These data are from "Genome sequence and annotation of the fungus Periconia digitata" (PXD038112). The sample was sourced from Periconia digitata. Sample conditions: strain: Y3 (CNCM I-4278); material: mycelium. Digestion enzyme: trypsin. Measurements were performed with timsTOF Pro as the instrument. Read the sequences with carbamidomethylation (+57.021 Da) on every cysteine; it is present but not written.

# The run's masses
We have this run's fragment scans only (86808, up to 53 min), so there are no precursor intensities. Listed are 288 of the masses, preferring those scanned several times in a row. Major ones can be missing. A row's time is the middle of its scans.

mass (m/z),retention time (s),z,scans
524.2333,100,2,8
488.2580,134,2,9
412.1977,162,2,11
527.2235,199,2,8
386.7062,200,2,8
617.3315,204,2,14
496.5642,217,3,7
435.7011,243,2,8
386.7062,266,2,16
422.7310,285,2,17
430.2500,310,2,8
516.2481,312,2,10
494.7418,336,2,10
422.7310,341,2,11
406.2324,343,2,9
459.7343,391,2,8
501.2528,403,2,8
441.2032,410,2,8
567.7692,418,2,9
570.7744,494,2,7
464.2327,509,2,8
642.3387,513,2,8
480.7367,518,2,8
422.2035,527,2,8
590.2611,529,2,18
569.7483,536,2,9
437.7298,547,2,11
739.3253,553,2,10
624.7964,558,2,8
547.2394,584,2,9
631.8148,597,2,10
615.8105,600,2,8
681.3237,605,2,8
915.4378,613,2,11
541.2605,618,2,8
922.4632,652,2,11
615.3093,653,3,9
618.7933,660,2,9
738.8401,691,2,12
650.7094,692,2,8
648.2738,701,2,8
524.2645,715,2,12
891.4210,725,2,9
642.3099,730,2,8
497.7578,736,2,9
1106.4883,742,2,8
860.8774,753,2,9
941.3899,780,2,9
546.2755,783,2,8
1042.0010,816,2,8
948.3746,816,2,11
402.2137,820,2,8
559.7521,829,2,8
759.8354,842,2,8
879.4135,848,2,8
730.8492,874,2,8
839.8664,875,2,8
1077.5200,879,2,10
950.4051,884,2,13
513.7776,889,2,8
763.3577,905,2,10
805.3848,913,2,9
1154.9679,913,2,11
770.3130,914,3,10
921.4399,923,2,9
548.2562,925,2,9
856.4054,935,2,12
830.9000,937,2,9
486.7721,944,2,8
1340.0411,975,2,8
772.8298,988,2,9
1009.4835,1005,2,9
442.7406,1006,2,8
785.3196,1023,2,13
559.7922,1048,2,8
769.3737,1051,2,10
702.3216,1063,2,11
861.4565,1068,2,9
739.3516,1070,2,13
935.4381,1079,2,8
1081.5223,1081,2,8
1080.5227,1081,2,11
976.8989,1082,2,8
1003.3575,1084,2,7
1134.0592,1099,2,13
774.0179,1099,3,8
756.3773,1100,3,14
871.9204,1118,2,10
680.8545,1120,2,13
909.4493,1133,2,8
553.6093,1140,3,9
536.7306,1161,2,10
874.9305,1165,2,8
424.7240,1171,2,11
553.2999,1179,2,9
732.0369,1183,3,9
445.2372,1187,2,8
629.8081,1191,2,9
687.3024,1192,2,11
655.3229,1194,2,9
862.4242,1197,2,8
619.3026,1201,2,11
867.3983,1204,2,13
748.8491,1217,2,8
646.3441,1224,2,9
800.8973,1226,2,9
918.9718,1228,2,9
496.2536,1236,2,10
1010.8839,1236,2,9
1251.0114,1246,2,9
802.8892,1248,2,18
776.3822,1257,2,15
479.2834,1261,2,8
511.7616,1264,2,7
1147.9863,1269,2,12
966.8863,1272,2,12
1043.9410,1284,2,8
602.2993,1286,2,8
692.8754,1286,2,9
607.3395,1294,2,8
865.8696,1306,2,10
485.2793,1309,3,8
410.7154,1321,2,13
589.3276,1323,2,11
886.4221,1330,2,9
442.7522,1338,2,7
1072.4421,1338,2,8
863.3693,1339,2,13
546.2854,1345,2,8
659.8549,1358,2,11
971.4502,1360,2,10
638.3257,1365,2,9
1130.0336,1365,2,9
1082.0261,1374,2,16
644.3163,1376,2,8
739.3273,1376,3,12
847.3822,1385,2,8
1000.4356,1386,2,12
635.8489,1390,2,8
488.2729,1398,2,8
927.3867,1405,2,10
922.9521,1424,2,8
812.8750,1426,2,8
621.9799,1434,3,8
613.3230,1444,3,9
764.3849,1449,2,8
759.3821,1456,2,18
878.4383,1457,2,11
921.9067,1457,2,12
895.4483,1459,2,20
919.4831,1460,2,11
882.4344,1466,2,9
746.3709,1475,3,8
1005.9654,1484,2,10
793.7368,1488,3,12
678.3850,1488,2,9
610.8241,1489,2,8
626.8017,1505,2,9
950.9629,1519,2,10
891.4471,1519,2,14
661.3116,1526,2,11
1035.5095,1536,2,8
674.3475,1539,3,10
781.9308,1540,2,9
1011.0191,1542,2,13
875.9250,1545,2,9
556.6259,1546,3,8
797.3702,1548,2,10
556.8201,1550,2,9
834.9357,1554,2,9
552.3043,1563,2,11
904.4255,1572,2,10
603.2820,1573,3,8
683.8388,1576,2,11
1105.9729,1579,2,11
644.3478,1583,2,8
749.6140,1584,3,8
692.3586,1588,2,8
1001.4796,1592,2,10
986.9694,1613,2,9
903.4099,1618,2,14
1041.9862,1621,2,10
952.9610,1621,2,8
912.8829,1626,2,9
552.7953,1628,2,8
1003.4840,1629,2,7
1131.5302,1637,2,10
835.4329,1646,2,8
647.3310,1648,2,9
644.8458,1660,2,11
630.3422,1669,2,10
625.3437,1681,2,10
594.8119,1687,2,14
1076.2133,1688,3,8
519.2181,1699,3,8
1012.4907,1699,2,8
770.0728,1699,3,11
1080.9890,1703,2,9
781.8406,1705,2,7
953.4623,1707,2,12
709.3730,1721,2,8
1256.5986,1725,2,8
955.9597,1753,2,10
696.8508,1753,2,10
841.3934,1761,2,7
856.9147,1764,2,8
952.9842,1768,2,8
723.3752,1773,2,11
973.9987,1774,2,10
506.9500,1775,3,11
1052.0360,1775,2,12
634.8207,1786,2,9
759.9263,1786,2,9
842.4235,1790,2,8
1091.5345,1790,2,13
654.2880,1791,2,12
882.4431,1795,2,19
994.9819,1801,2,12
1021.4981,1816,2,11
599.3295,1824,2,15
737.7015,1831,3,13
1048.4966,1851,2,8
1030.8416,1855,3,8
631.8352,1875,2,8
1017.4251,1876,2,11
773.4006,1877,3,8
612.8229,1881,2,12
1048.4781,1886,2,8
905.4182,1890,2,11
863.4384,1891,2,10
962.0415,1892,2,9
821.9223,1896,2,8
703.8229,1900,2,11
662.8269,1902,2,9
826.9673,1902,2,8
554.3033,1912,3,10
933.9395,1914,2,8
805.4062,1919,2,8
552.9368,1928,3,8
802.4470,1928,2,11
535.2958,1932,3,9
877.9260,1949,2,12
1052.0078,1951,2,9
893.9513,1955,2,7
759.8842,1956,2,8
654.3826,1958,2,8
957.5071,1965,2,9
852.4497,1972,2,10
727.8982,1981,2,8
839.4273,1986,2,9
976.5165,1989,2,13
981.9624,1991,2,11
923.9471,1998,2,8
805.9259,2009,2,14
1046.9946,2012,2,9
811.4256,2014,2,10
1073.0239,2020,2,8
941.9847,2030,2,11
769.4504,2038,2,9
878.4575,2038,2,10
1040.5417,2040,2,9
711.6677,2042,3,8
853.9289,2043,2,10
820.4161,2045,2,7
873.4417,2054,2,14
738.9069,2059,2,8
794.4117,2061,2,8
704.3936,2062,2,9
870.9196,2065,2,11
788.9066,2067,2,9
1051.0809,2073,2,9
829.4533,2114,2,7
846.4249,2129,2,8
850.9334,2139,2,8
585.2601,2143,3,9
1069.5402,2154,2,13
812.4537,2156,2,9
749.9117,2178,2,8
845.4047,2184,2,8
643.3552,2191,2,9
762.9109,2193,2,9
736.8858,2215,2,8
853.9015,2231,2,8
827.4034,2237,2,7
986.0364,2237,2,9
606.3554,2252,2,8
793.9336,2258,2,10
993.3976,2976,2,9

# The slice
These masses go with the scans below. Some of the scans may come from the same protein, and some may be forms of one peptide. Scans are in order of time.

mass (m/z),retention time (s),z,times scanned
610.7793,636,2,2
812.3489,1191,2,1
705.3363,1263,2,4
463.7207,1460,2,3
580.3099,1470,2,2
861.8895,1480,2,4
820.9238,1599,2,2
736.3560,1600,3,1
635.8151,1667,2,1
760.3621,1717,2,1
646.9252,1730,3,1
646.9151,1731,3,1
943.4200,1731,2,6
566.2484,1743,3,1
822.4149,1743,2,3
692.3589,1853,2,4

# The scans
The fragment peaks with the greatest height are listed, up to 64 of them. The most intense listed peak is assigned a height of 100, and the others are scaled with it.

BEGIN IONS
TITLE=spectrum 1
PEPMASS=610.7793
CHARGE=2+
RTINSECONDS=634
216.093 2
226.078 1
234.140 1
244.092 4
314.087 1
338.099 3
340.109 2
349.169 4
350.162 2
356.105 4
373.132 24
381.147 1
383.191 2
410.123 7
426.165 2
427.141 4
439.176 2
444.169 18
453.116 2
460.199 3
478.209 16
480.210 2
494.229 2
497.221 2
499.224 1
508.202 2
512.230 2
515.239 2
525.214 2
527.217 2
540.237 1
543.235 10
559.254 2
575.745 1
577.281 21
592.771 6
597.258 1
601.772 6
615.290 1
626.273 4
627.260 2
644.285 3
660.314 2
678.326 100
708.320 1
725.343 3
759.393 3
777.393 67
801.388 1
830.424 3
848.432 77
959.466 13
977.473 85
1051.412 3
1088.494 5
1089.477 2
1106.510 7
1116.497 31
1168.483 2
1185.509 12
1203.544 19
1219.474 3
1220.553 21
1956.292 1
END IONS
Sequences that fit:
- NEEAVTVEDSK (confidence 99%)
Source protein: Uncharacterized protein (PDIGIT_LOCUS5630, A0A9W4UBG9)
Annotation:
216.093	a2
226.078	b2-H2O
234.140	y2
244.092	b2
349.169	y3
356.105	b3-NH3
373.132	b3
426.165	b4-H2O
427.141	b4-NH3
444.169	b4
460.199	y4-H2O
478.209	y4
515.239	a5
543.235	b5
577.281	y5
601.772	precursor-H2O 2+
626.273	b6-H2O
627.260	b6-NH3
644.285	b6
660.314	y6-H2O
678.326	y6
725.343	b7-H2O
777.393	y7
830.424	y8-H2O
848.432	y8
959.466	y9-H2O
977.473	y9
1088.494	y10-H2O
1089.477	y10-NH3
1106.510	y10
1220.553	precursor

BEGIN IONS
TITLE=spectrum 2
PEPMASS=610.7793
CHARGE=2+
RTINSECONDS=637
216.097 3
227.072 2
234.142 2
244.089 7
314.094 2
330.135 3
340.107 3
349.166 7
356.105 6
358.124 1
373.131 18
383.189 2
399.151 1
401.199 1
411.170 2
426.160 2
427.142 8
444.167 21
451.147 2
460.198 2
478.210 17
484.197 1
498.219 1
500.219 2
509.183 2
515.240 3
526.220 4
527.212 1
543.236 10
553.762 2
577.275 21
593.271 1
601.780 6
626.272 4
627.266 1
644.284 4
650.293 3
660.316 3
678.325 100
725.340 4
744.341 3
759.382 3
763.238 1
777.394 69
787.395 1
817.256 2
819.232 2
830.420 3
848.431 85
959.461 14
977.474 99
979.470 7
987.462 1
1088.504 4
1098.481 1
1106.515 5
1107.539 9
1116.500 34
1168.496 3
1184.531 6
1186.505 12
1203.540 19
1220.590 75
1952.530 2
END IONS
The same precursor as scan 1 and at about the same time. Shared peaks include that scan's y3, y4, y5, y6, y7, y8, y9 and y10.
Sequences that fit:
- NEEAVTVEDSK (confidence 99%)
Source protein: Uncharacterized protein (PDIGIT_LOCUS5630, A0A9W4UBG9)
Annotation:
216.097	a2
234.142	y2
244.089	b2
349.166	y3
356.105	b3-NH3
373.131	b3
401.199	internal EAVT
426.160	b4-H2O
427.142	b4-NH3
444.167	b4
460.198	y4-H2O
478.210	y4
515.240	a5
526.220	b5-NH3
543.236	b5
553.762	y10 2+
577.275	y5
601.780	precursor-H2O 2+
626.272	b6-H2O
627.266	b6-NH3
644.284	b6
660.316	y6-H2O
678.325	y6
725.340	b7-H2O
759.382	y7-H2O
777.394	y7
830.420	y8-H2O
848.431	y8
959.461	y9-H2O
977.474	y9
1088.504	y10-H2O
1106.515	y10

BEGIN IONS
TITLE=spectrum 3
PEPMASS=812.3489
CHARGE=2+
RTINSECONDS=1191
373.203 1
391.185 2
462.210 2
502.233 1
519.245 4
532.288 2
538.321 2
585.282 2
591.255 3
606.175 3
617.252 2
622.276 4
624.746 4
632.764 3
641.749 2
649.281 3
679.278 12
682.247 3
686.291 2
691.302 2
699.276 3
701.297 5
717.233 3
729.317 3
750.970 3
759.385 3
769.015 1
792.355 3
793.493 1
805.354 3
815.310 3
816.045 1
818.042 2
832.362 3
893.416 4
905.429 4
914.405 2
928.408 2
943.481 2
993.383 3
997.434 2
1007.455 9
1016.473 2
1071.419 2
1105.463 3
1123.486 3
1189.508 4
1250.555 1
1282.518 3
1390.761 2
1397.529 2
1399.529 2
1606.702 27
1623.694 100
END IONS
Sequences that fit:
- LLDCDNTLCQSER (confidence 99%)
Source protein: Uncharacterized protein (PDIGIT_LOCUS5630, A0A9W4UBG9)
Annotation:
502.233	b4
519.245	y4
617.252	b5
632.764	y10-H2O 2+
641.749	y10 2+
679.278	y5
699.276	y11 2+
792.355	y6
815.310	b7-NH3
832.362	b7
893.416	y7
928.408	b8-NH3
1007.455	y8
1105.463	b9
1282.518	y10
1397.529	y11

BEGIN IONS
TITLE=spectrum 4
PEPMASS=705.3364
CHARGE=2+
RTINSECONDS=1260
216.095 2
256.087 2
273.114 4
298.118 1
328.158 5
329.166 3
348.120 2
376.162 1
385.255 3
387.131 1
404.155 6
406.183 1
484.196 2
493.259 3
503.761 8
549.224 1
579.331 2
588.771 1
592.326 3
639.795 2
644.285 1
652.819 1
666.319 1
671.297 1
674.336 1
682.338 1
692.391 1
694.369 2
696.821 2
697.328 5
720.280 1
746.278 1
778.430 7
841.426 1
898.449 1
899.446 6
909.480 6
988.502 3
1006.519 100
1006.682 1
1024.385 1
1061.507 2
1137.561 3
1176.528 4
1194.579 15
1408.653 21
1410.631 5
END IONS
Sequences that fit:
- SQGMPMSVVSTSAK (confidence 99%)
Source protein: Uncharacterized protein (PDIGIT_LOCUS5630, A0A9W4UBG9)
Annotation:
216.095	b2
256.087	b3-NH3
273.114	b3
376.162	a4
387.131	b4-NH3
404.155	b4
493.259	y5
503.761	y10 2+
592.326	y6
652.819	y13-H2O 2+
696.821	precursor-NH3 2+
778.430	y8
909.480	y9
988.502	y10-H2O
1006.519	y10
1137.561	y11
1194.579	y12

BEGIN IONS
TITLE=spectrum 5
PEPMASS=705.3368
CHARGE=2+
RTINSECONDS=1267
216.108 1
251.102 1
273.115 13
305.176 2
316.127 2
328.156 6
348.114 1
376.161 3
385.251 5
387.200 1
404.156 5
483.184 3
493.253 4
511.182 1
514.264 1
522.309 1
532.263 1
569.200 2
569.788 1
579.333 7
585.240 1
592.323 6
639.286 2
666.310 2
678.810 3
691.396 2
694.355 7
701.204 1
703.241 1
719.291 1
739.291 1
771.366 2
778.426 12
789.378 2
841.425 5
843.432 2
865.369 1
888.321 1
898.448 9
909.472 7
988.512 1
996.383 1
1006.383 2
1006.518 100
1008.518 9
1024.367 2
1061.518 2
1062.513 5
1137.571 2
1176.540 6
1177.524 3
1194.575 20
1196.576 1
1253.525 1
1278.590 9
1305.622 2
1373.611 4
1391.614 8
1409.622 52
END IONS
The same precursor as scan 4 and at about the same time. The peaks in common include that scan's b4, y5, y6, y8, y9, y10, y11 and y12.
Sequences that fit:
- SQGMPMSVVSTSAK (confidence 99%)
Source protein: Uncharacterized protein (PDIGIT_LOCUS5630, A0A9W4UBG9)
Annotation:
273.115	b3
305.176	y3
376.161	a4
404.156	b4
493.253	y5
514.264	internal PMSVV
592.323	y6
691.396	y7
719.291	b7
778.426	y8
909.472	y9
988.512	y10-H2O
1006.518	y10
1137.571	y11
1194.575	y12
1305.622	y13-NH3

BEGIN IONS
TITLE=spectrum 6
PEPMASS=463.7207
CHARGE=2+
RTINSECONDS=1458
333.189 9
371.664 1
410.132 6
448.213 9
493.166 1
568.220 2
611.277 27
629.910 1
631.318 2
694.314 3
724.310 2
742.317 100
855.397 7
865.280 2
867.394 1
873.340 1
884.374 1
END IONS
Sequences that fit:
- AIMYDWK (confidence 99%)
Source protein: Uncharacterized protein (PDIGIT_LOCUS5630, A0A9W4UBG9)
Annotation:
333.189	y2
371.664	y5 2+
410.132	internal MYD
448.213	y3
611.277	y4
724.310	y5-H2O
742.317	y5
855.397	y6

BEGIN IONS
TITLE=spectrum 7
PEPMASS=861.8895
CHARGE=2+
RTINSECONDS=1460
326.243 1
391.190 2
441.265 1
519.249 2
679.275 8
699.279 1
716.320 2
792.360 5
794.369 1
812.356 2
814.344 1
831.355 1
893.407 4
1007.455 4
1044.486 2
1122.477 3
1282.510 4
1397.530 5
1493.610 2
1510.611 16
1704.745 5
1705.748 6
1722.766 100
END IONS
Relative to scan 3, this peptide measures about 99.08 Da heavier. The peaks in common include that scan's y4, y5, y6, y7, y8, y10, y11 and y11 2+. Shifted by that mass: scan 3's b5 to 716.320 (b6 here).
Sequences that fit:
- VLLDCDNTLCQSER (confidence 99%)
Source protein: Uncharacterized protein (PDIGIT_LOCUS5630, A0A9W4UBG9)
Annotation:
326.243	b3
391.190	y3
441.265	b4
519.249	y4
679.275	y5
699.279	y11 2+
716.320	b6
792.360	y6
812.356	y13 2+
893.407	y7
1007.455	y8
1044.486	b9
1122.477	y9
1282.510	y10
1397.530	y11
1493.610	y12-NH3
1510.611	y12
1722.766	precursor

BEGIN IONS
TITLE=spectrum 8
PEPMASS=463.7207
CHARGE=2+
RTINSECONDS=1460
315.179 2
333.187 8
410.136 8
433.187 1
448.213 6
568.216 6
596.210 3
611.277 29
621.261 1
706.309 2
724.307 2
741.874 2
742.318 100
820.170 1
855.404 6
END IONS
The same precursor as scan 6 and at about the same time. Shared peaks include that scan's y2, y3, y4, y5 and y6.
Sequences that fit:
- AIMYDWK (confidence 99%)
Source protein: Uncharacterized protein (PDIGIT_LOCUS5630, A0A9W4UBG9)
Annotation:
315.179	y2-H2O
333.187	y2
410.136	internal MYD
448.213	y3
596.210	internal MYDW
611.277	y4
724.307	y5-H2O
742.318	y5
855.404	y6

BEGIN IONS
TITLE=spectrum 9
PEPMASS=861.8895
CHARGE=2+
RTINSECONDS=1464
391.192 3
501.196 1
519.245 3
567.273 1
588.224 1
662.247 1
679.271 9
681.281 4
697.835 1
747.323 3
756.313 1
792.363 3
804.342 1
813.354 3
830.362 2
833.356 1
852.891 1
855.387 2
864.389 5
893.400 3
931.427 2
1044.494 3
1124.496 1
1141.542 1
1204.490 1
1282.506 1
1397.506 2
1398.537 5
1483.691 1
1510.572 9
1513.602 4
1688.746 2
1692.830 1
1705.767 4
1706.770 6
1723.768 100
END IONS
The same precursor as scan 7 and at about the same time. Recurring here: scan 7's b9, y3, y4, y5, y6, y7, y10 and y11.
Sequences that fit:
- VLLDCDNTLCQSER (confidence 90%)
Source protein: Uncharacterized protein (PDIGIT_LOCUS5630, A0A9W4UBG9)
Annotation:
391.192	y3
519.245	y4
662.247	y5-NH3
679.271	y5
792.363	y6
813.354	b7-NH3
830.362	b7
852.891	precursor-H2O 2+
893.400	y7
931.427	b8
1044.494	b9
1282.506	y10
1397.506	y11

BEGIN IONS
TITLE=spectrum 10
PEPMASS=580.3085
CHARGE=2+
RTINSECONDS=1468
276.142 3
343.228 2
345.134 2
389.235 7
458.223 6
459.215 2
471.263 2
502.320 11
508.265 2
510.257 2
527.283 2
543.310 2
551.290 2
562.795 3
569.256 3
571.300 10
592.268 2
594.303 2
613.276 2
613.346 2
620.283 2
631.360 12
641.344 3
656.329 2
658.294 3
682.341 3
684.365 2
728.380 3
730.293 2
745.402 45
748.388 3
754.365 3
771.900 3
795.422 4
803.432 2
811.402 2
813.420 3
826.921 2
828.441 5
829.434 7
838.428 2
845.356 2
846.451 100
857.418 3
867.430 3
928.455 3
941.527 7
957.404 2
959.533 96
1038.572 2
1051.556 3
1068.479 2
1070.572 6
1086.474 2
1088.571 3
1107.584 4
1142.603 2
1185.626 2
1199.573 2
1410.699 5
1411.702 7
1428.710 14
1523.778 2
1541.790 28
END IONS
Sequences that fit:
- AELTNELLEK (confidence 99%)
Source protein: Uncharacterized protein (PDIGIT_LOCUS5630, A0A9W4UBG9)
Annotation:
389.235	y3
458.223	internal ELTN
471.263	y8-H2O 2+
502.320	y4
571.300	precursor-H2O 2+
613.346	y5-H2O
631.360	y5
658.294	b6
728.380	y6-NH3
745.402	y6
828.441	y7-H2O
846.451	y7
867.430	b8-NH3
941.527	y8-H2O
959.533	y8
1070.572	y9-H2O
1088.571	y9

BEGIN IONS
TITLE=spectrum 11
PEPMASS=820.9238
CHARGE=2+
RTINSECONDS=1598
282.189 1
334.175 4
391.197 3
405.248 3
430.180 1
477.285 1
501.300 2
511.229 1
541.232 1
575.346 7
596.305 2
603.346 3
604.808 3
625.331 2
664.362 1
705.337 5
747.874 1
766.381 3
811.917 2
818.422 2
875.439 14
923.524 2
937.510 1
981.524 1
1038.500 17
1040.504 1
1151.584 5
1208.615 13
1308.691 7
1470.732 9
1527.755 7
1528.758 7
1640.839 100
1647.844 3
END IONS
Sequences that fit:
- IGYVGIYGIEDGKEK (confidence 99%)
Source protein: Uncharacterized protein (PDIGIT_LOCUS5630, A0A9W4UBG9)
Annotation:
334.175	b3
391.197	internal GIYG
603.346	b6
604.808	y11 2+
705.337	y6
747.874	b14 2+
811.917	precursor-H2O 2+
818.422	y7
875.439	y8
1038.500	y9
1151.584	y10
1208.615	y11
1470.732	y13
1527.755	y14
1528.758	y14 iso1
1640.839	precursor

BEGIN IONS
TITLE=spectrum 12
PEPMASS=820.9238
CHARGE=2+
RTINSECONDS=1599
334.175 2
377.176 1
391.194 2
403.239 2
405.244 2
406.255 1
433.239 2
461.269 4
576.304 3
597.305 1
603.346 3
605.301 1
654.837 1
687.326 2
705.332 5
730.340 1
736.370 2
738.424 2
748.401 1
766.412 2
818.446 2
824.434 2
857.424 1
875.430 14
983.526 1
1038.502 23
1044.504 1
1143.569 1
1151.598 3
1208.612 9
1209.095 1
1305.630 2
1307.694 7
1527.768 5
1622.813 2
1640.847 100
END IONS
Same precursor as scan 11 and at about the same time. Recurring here: that scan's b3, b6, y6, y8, y9, y10, y11 and y14.
Sequences that fit:
- IGYVGIYGIEDGKEK (confidence 99%)
Source protein: Uncharacterized protein (PDIGIT_LOCUS5630, A0A9W4UBG9)
Annotation:
334.175	b3
391.194	internal GIYG
433.239	b4
461.269	y4
576.304	y5
603.346	b6
687.326	y6-H2O
705.332	y6
748.401	b7-H2O
766.412	b7
857.424	y8-H2O
875.430	y8
1038.502	y9
1151.598	y10
1208.612	y11
1307.694	y12
1527.768	y14
1640.847	precursor

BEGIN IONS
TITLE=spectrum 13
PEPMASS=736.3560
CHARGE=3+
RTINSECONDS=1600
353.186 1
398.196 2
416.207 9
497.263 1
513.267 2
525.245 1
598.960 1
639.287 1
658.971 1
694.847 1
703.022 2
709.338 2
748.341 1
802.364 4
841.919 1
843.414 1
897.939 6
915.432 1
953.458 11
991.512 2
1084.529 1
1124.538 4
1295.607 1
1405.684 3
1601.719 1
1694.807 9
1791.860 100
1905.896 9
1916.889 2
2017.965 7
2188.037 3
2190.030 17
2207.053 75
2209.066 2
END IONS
Sequences that fit:
- TSLNPPSSKPDPAIYNFACK (confidence 90%)
Source protein: Uncharacterized protein (PDIGIT_LOCUS5630, A0A9W4UBG9)
Annotation:
398.196	b4-H2O
416.207	b4
513.267	b5
525.245	y4
639.287	y5
694.847	b14-NH3 2+
802.364	y6
841.919	b16 2+
915.432	y7
953.458	y17 2+
991.512	b10-H2O
1124.538	b11
1295.607	y11
1405.684	y12-H2O
1694.807	y15
1791.860	y16
1905.896	y17
2207.053	precursor

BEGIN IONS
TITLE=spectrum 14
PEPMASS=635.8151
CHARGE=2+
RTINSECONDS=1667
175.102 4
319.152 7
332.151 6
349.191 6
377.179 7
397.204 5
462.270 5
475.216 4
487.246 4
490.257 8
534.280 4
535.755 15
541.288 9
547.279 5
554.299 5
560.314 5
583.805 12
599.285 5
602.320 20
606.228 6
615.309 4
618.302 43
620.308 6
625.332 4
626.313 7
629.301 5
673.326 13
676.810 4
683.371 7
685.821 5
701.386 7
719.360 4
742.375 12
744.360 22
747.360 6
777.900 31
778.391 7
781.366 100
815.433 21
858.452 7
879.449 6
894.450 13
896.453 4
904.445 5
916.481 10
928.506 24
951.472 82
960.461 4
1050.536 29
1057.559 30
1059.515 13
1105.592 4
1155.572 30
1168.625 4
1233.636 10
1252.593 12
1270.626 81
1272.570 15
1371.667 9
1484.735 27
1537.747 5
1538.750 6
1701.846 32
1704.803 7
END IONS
Sequences that fit:
- GYVGIYGIEDGK (confidence 90%)
Source protein: Uncharacterized protein (PDIGIT_LOCUS5630, A0A9W4UBG9)
Annotation:
377.179	b4
462.270	a5
490.257	b5
618.302	y6
781.366	y7
894.450	y8
951.472	y9
1050.536	y10
1270.626	precursor

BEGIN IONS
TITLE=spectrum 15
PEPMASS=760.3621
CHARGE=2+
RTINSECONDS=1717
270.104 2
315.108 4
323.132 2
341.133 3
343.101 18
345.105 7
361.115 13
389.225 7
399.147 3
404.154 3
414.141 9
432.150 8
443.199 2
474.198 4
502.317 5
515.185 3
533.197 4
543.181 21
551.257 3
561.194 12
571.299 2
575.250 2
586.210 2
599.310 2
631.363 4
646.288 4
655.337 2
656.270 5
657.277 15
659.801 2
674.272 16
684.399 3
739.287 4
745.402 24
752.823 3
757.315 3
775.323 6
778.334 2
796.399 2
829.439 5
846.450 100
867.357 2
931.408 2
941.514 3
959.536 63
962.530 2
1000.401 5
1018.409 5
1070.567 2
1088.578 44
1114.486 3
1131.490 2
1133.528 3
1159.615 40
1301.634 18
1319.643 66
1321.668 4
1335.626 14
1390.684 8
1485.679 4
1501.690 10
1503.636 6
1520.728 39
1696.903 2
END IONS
Relative to scan 10, this peptide measures about 360.11 Da heavier. The peaks in common include that scan's y4, y5, y6, y7, y8 and y9. Shifted by that mass: that scan's b6 to 1018.409 (b9 here).
Sequences that fit:
- EACAELTNELLEK (confidence 99%)
Source protein: Uncharacterized protein (PDIGIT_LOCUS5630, A0A9W4UBG9)
Annotation:
343.101	b3-H2O
361.115	b3
404.154	a4
414.141	b4-H2O
432.150	b4
474.198	internal CAEL
502.317	y4
533.197	a5
543.181	b5-H2O
561.194	b5
571.299	y10-H2O 2+
631.363	y5
656.270	b6-H2O
674.272	b6
745.402	y6
757.315	b7-H2O
775.323	b7
846.450	y7
941.514	y8-H2O
959.536	y8
1000.401	b9-H2O
1018.409	b9
1070.567	y9-H2O
1088.578	y9
1131.490	b10
1159.615	y10
1301.634	y11-H2O
1319.643	y11
1390.684	y12

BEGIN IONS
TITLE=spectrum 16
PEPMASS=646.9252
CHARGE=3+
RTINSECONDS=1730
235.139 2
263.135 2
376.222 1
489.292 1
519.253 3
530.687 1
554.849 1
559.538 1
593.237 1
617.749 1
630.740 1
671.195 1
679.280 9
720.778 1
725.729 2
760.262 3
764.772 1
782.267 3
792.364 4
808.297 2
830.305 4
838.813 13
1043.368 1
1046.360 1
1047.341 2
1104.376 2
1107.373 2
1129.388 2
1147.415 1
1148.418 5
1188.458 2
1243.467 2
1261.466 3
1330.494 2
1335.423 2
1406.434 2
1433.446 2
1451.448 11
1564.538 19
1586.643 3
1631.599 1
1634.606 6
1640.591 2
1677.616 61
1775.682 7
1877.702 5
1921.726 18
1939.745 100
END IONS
Relative to scan 7, the neutral mass is about 215.99 Da heavier. The peaks in common include that scan's y4, y5 and y6.
Sequences that fit:
- YVLLDCDNTLCQSER with an iron(III) ion in place of three protons (+52.911 Da) (unlocalised) (confidence 90%)
Source protein: Uncharacterized protein (PDIGIT_LOCUS5630, A0A9W4UBG9)
Annotation:
263.135	b2
376.222	b3
519.253	y4
679.280	y5
725.729	y11 2+
782.267	y12 2+
792.364	y6
830.305	y13-NH3 2+
838.813	y13 2+
1129.388	b9-H2O
1335.423	y10
1775.682	y14

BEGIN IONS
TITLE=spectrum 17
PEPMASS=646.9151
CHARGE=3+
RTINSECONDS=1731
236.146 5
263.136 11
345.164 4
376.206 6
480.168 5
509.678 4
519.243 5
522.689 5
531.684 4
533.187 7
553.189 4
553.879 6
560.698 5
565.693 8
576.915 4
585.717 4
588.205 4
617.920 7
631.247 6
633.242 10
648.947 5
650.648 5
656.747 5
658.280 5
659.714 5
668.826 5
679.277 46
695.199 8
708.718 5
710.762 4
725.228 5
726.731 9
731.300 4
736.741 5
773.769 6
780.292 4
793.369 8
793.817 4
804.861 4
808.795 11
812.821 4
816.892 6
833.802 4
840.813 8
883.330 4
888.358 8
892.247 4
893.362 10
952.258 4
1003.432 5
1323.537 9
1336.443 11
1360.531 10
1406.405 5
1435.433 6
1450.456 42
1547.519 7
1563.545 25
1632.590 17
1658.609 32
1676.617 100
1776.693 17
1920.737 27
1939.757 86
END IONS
Same precursor as scan 16 and at about the same time. The peaks in common include scan 16's b2, y4 and y5.
Sequences that fit:
- YVLLDCDNTLCQSER plus an iron(III) ion in place of three protons (+52.911 Da), site not determined (confidence 90%)
Source protein: Uncharacterized protein (PDIGIT_LOCUS5630, A0A9W4UBG9)
Annotation:
263.136	b2
519.243	y4
588.205	y9 2+
659.714	y10-NH3 2+
679.277	y5
773.769	y12-NH3 2+
888.358	y14 2+
1450.456	y11
1563.545	y12
1658.609	y13-H2O
1676.617	y13

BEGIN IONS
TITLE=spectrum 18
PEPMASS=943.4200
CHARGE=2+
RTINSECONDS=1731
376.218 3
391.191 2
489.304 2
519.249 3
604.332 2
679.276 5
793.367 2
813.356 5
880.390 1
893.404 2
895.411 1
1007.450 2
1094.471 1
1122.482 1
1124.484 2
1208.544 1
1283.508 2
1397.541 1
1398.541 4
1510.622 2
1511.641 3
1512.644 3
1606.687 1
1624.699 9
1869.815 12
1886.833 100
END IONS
Against scan 17, this peptide measures about 52.90 Da lighter. Shared peaks include that scan's y4 and y5. Shifted by that mass: that scan's y11 to 1397.541, y12 to 1510.622.
Sequences that fit:
- YVLLDCDNTLCQSER (confidence 99%)
Source protein: Uncharacterized protein (PDIGIT_LOCUS5630, A0A9W4UBG9)
Annotation:
376.218	b3
391.191	y3
489.304	b4
519.249	y4
604.332	b5
679.276	y5
893.404	y7
1007.450	y8
1094.471	b9
1122.482	y9
1397.541	y11
1510.622	y12
1606.687	y13-NH3

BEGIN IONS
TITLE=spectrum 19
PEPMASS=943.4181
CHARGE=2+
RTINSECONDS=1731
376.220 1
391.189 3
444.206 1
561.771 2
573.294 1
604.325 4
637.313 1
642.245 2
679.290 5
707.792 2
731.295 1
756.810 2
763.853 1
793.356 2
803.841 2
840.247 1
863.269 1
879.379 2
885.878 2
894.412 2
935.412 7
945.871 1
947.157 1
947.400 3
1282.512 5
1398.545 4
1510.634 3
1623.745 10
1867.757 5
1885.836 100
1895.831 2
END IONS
Same precursor as scan 18 and at about the same time. Recurring here: scan 18's b3, b5, y3, y5 and y12.
Sequences that fit:
- YVLLDCDNTLCQSER (confidence 90%)
Source protein: Uncharacterized protein (PDIGIT_LOCUS5630, A0A9W4UBG9)
Annotation:
376.220	b3
391.189	y3
604.325	b5
679.290	y5
803.841	y13-NH3 2+
879.379	b7
1282.512	y10
1510.634	y12
1885.836	precursor

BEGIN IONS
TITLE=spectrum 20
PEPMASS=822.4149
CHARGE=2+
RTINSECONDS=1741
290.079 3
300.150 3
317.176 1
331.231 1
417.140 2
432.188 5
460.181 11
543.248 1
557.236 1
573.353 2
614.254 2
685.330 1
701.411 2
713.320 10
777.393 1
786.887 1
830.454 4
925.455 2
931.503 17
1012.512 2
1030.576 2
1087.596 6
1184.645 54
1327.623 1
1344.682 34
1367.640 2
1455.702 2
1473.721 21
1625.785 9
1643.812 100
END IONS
Sequences that fit:
- AVECPGVTEQLEALK (confidence 99%)
Source protein: Uncharacterized protein (PDIGIT_LOCUS5630, A0A9W4UBG9)
Annotation:
290.079	internal EC
300.150	b3
331.231	y3
432.188	a4
460.181	b4
557.236	b5
573.353	y5
614.254	b6
685.330	a7
701.411	y6
713.320	b7
786.887	y14 2+
830.454	y7
931.503	y8
1030.576	y9
1087.596	y10
1184.645	y11
1327.623	y12-NH3
1344.682	y12
1455.702	y13-H2O
1473.721	y13
1643.812	precursor

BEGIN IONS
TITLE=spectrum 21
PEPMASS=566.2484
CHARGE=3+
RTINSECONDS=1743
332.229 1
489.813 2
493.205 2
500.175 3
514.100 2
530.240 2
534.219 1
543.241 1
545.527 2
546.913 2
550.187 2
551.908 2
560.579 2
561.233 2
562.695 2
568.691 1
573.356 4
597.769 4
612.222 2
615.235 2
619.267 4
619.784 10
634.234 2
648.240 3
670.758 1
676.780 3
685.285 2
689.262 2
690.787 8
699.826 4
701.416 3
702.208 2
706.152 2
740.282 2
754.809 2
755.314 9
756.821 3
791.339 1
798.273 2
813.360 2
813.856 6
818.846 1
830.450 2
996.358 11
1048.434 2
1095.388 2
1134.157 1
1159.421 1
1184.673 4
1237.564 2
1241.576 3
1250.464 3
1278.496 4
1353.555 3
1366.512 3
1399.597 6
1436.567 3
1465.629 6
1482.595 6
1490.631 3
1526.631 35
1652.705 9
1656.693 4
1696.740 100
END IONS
Relative to scan 20, the neutral mass is about 52.91 Da heavier. The peaks in common include that scan's y5, y6 and y7. Shifted by that mass, divided by the ion's charge: scan 20's y13 to 1526.631, y14 2+ to 813.360.
Sequences that fit:
- AVECPGVTEQLEALK plus an iron(III) ion in place of three protons (+52.911 Da), site not determined (confidence 90%)
Source protein: Uncharacterized protein (PDIGIT_LOCUS5630, A0A9W4UBG9)
Annotation:
560.579	precursor-NH3 3+
573.356	y5
701.416	y6
754.809	y13-H2O 2+
755.314	y13-NH3 2+
813.360	y14 2+
830.450	y7
1184.673	y11
1366.512	b12
1526.631	y13
1696.740	precursor

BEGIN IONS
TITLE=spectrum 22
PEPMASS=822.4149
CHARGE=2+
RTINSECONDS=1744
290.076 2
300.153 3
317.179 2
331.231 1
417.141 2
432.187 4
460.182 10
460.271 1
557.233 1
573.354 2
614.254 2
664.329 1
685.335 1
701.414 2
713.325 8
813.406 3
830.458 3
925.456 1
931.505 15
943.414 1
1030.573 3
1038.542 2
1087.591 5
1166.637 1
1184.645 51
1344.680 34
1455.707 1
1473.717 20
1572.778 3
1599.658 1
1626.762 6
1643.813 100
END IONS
The same precursor as scan 20 and at about the same time. Recurring here: that scan's y6, y7, y8, y9, y10, y11, y12 and y13.
Sequences that fit:
- AVECPGVTEQLEALK (confidence 99%)
Source protein: Uncharacterized protein (PDIGIT_LOCUS5630, A0A9W4UBG9)
Annotation:
290.076	internal EC
300.153	b3
331.231	y3
432.187	a4
460.182	b4
460.271	y4
557.233	b5
573.354	y5
614.254	b6
664.329	y12-NH3 2+
701.414	y6
713.325	b7
813.406	precursor-H2O 2+
830.458	y7
931.505	y8
943.414	b9
1030.573	y9
1087.591	y10
1166.637	y11-H2O
1184.645	y11
1344.680	y12
1455.707	y13-H2O
1473.717	y13
1572.778	y14
1643.813	precursor

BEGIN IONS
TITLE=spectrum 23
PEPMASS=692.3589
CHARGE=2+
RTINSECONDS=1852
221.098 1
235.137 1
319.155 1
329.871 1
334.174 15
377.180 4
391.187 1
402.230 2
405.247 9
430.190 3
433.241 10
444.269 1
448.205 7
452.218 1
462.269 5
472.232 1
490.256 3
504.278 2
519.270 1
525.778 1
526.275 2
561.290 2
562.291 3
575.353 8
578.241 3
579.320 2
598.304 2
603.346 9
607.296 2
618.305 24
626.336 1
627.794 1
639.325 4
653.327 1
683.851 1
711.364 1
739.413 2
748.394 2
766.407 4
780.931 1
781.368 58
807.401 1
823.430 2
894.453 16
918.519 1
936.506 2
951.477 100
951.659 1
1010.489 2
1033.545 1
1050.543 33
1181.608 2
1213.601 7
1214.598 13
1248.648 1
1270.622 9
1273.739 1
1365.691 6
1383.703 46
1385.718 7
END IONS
Compared with scan 14, this peptide measures about 113.09 Da heavier. Recurring here: scan 14's y6, y7, y8, y9 and y10. Shifted by that mass: scan 14's b5 to 603.346 (b6 here).
Sequences that fit:
- IGYVGIYGIEDGK (confidence 99%)
Source protein: Uncharacterized protein (PDIGIT_LOCUS5630, A0A9W4UBG9)
Annotation:
319.155	y3
334.174	b3
377.180	internal GYVG
391.187	y7 2+
405.247	a4
430.190	y4-H2O
433.241	b4
448.205	y4
525.778	y10 2+
561.290	y5
575.353	a6
598.304	y11-H2O 2+
603.346	b6
618.305	y6
683.851	precursor-NH3 2+
748.394	b7-H2O
766.407	b7
781.368	y7
823.430	b8
894.453	y8
936.506	b9
951.477	y9
1050.543	y10
1213.601	y11
1270.622	y12
1383.703	precursor

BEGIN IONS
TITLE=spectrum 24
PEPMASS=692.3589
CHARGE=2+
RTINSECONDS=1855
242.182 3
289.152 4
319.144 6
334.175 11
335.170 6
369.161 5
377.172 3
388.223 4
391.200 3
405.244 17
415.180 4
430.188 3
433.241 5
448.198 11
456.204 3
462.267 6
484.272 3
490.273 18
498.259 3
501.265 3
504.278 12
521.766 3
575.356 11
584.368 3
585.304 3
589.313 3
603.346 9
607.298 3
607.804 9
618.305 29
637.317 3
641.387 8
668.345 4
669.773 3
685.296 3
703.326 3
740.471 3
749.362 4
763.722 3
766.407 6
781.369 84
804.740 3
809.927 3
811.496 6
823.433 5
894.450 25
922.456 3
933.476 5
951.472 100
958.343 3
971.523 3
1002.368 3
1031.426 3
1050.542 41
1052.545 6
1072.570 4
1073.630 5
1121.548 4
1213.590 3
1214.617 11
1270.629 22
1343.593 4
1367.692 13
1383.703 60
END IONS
Same precursor as scan 23 and at about the same time. Recurring here: that scan's y4, y6, y7, y8, y9, y10, y11 and y12.
Sequences that fit:
- IGYVGIYGIEDGK (confidence 99%)
Source protein: Uncharacterized protein (PDIGIT_LOCUS5630, A0A9W4UBG9)
Annotation:
334.175	b3
405.244	a4
415.180	internal GIED
430.188	y4-H2O
433.241	b4
448.198	y4
603.346	b6
607.298	y11 2+
618.305	y6
766.407	b7
781.369	y7
823.433	b8
894.450	y8
951.472	y9
1050.542	y10
1213.590	y11
1270.629	y12
1383.703	precursor

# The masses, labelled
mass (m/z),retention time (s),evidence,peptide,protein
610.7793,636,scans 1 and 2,NEEAVTVEDSK,Uncharacterized protein (A0A9W4UBG9)
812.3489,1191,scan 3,LLDCDNTLCQSER,Uncharacterized protein (A0A9W4UBG9)
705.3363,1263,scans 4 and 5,SQGMPMSVVSTSAK,Uncharacterized protein (A0A9W4UBG9)
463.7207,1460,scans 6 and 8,AIMYDWK,Uncharacterized protein (A0A9W4UBG9)
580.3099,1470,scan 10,AELTNELLEK,Uncharacterized protein (A0A9W4UBG9)
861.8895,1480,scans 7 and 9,VLLDCDNTLCQSER,Uncharacterized protein (A0A9W4UBG9)
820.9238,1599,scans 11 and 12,IGYVGIYGIEDGKEK,Uncharacterized protein (A0A9W4UBG9)
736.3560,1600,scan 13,TSLNPPSSKPDPAIYNFACK,Uncharacterized protein (A0A9W4UBG9)
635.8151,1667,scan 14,GYVGIYGIEDGK,Uncharacterized protein (A0A9W4UBG9)
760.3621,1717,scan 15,EACAELTNELLEK,Uncharacterized protein (A0A9W4UBG9)
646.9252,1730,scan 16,YVLLDCDNTLCQSER + an iron(III) ion in place of three protons (+52.911 Da) (site open),Uncharacterized protein (A0A9W4UBG9)
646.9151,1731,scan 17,"YVLLDCDNTLCQSER plus an iron(III) ion in place of three protons (+52.911 Da), site not determined",Uncharacterized protein (A0A9W4UBG9)
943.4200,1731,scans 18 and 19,YVLLDCDNTLCQSER,Uncharacterized protein (A0A9W4UBG9)
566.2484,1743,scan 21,AVECPGVTEQLEALK with an iron(III) ion in place of three protons (+52.911 Da); the site is not settled,Uncharacterized protein (A0A9W4UBG9)
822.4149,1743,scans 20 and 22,AVECPGVTEQLEALK,Uncharacterized protein (A0A9W4UBG9)
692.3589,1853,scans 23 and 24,IGYVGIYGIEDGK,Uncharacterized protein (A0A9W4UBG9)

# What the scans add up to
- Scans 1, 2, 3, 4, 5, 6, 7, 8, 9, 10, 11, 12, 13, 14, 15, 16, 17, 18, 19, 20, 21, 22, 23 and 24: 13 peptides of Uncharacterized protein (PDIGIT_LOCUS5630, A0A9W4UBG9). These scans cover residues 6-20, 24-36, 96-124, 150-169, 175-185, 199-213 and 229-235 of its 248 residues.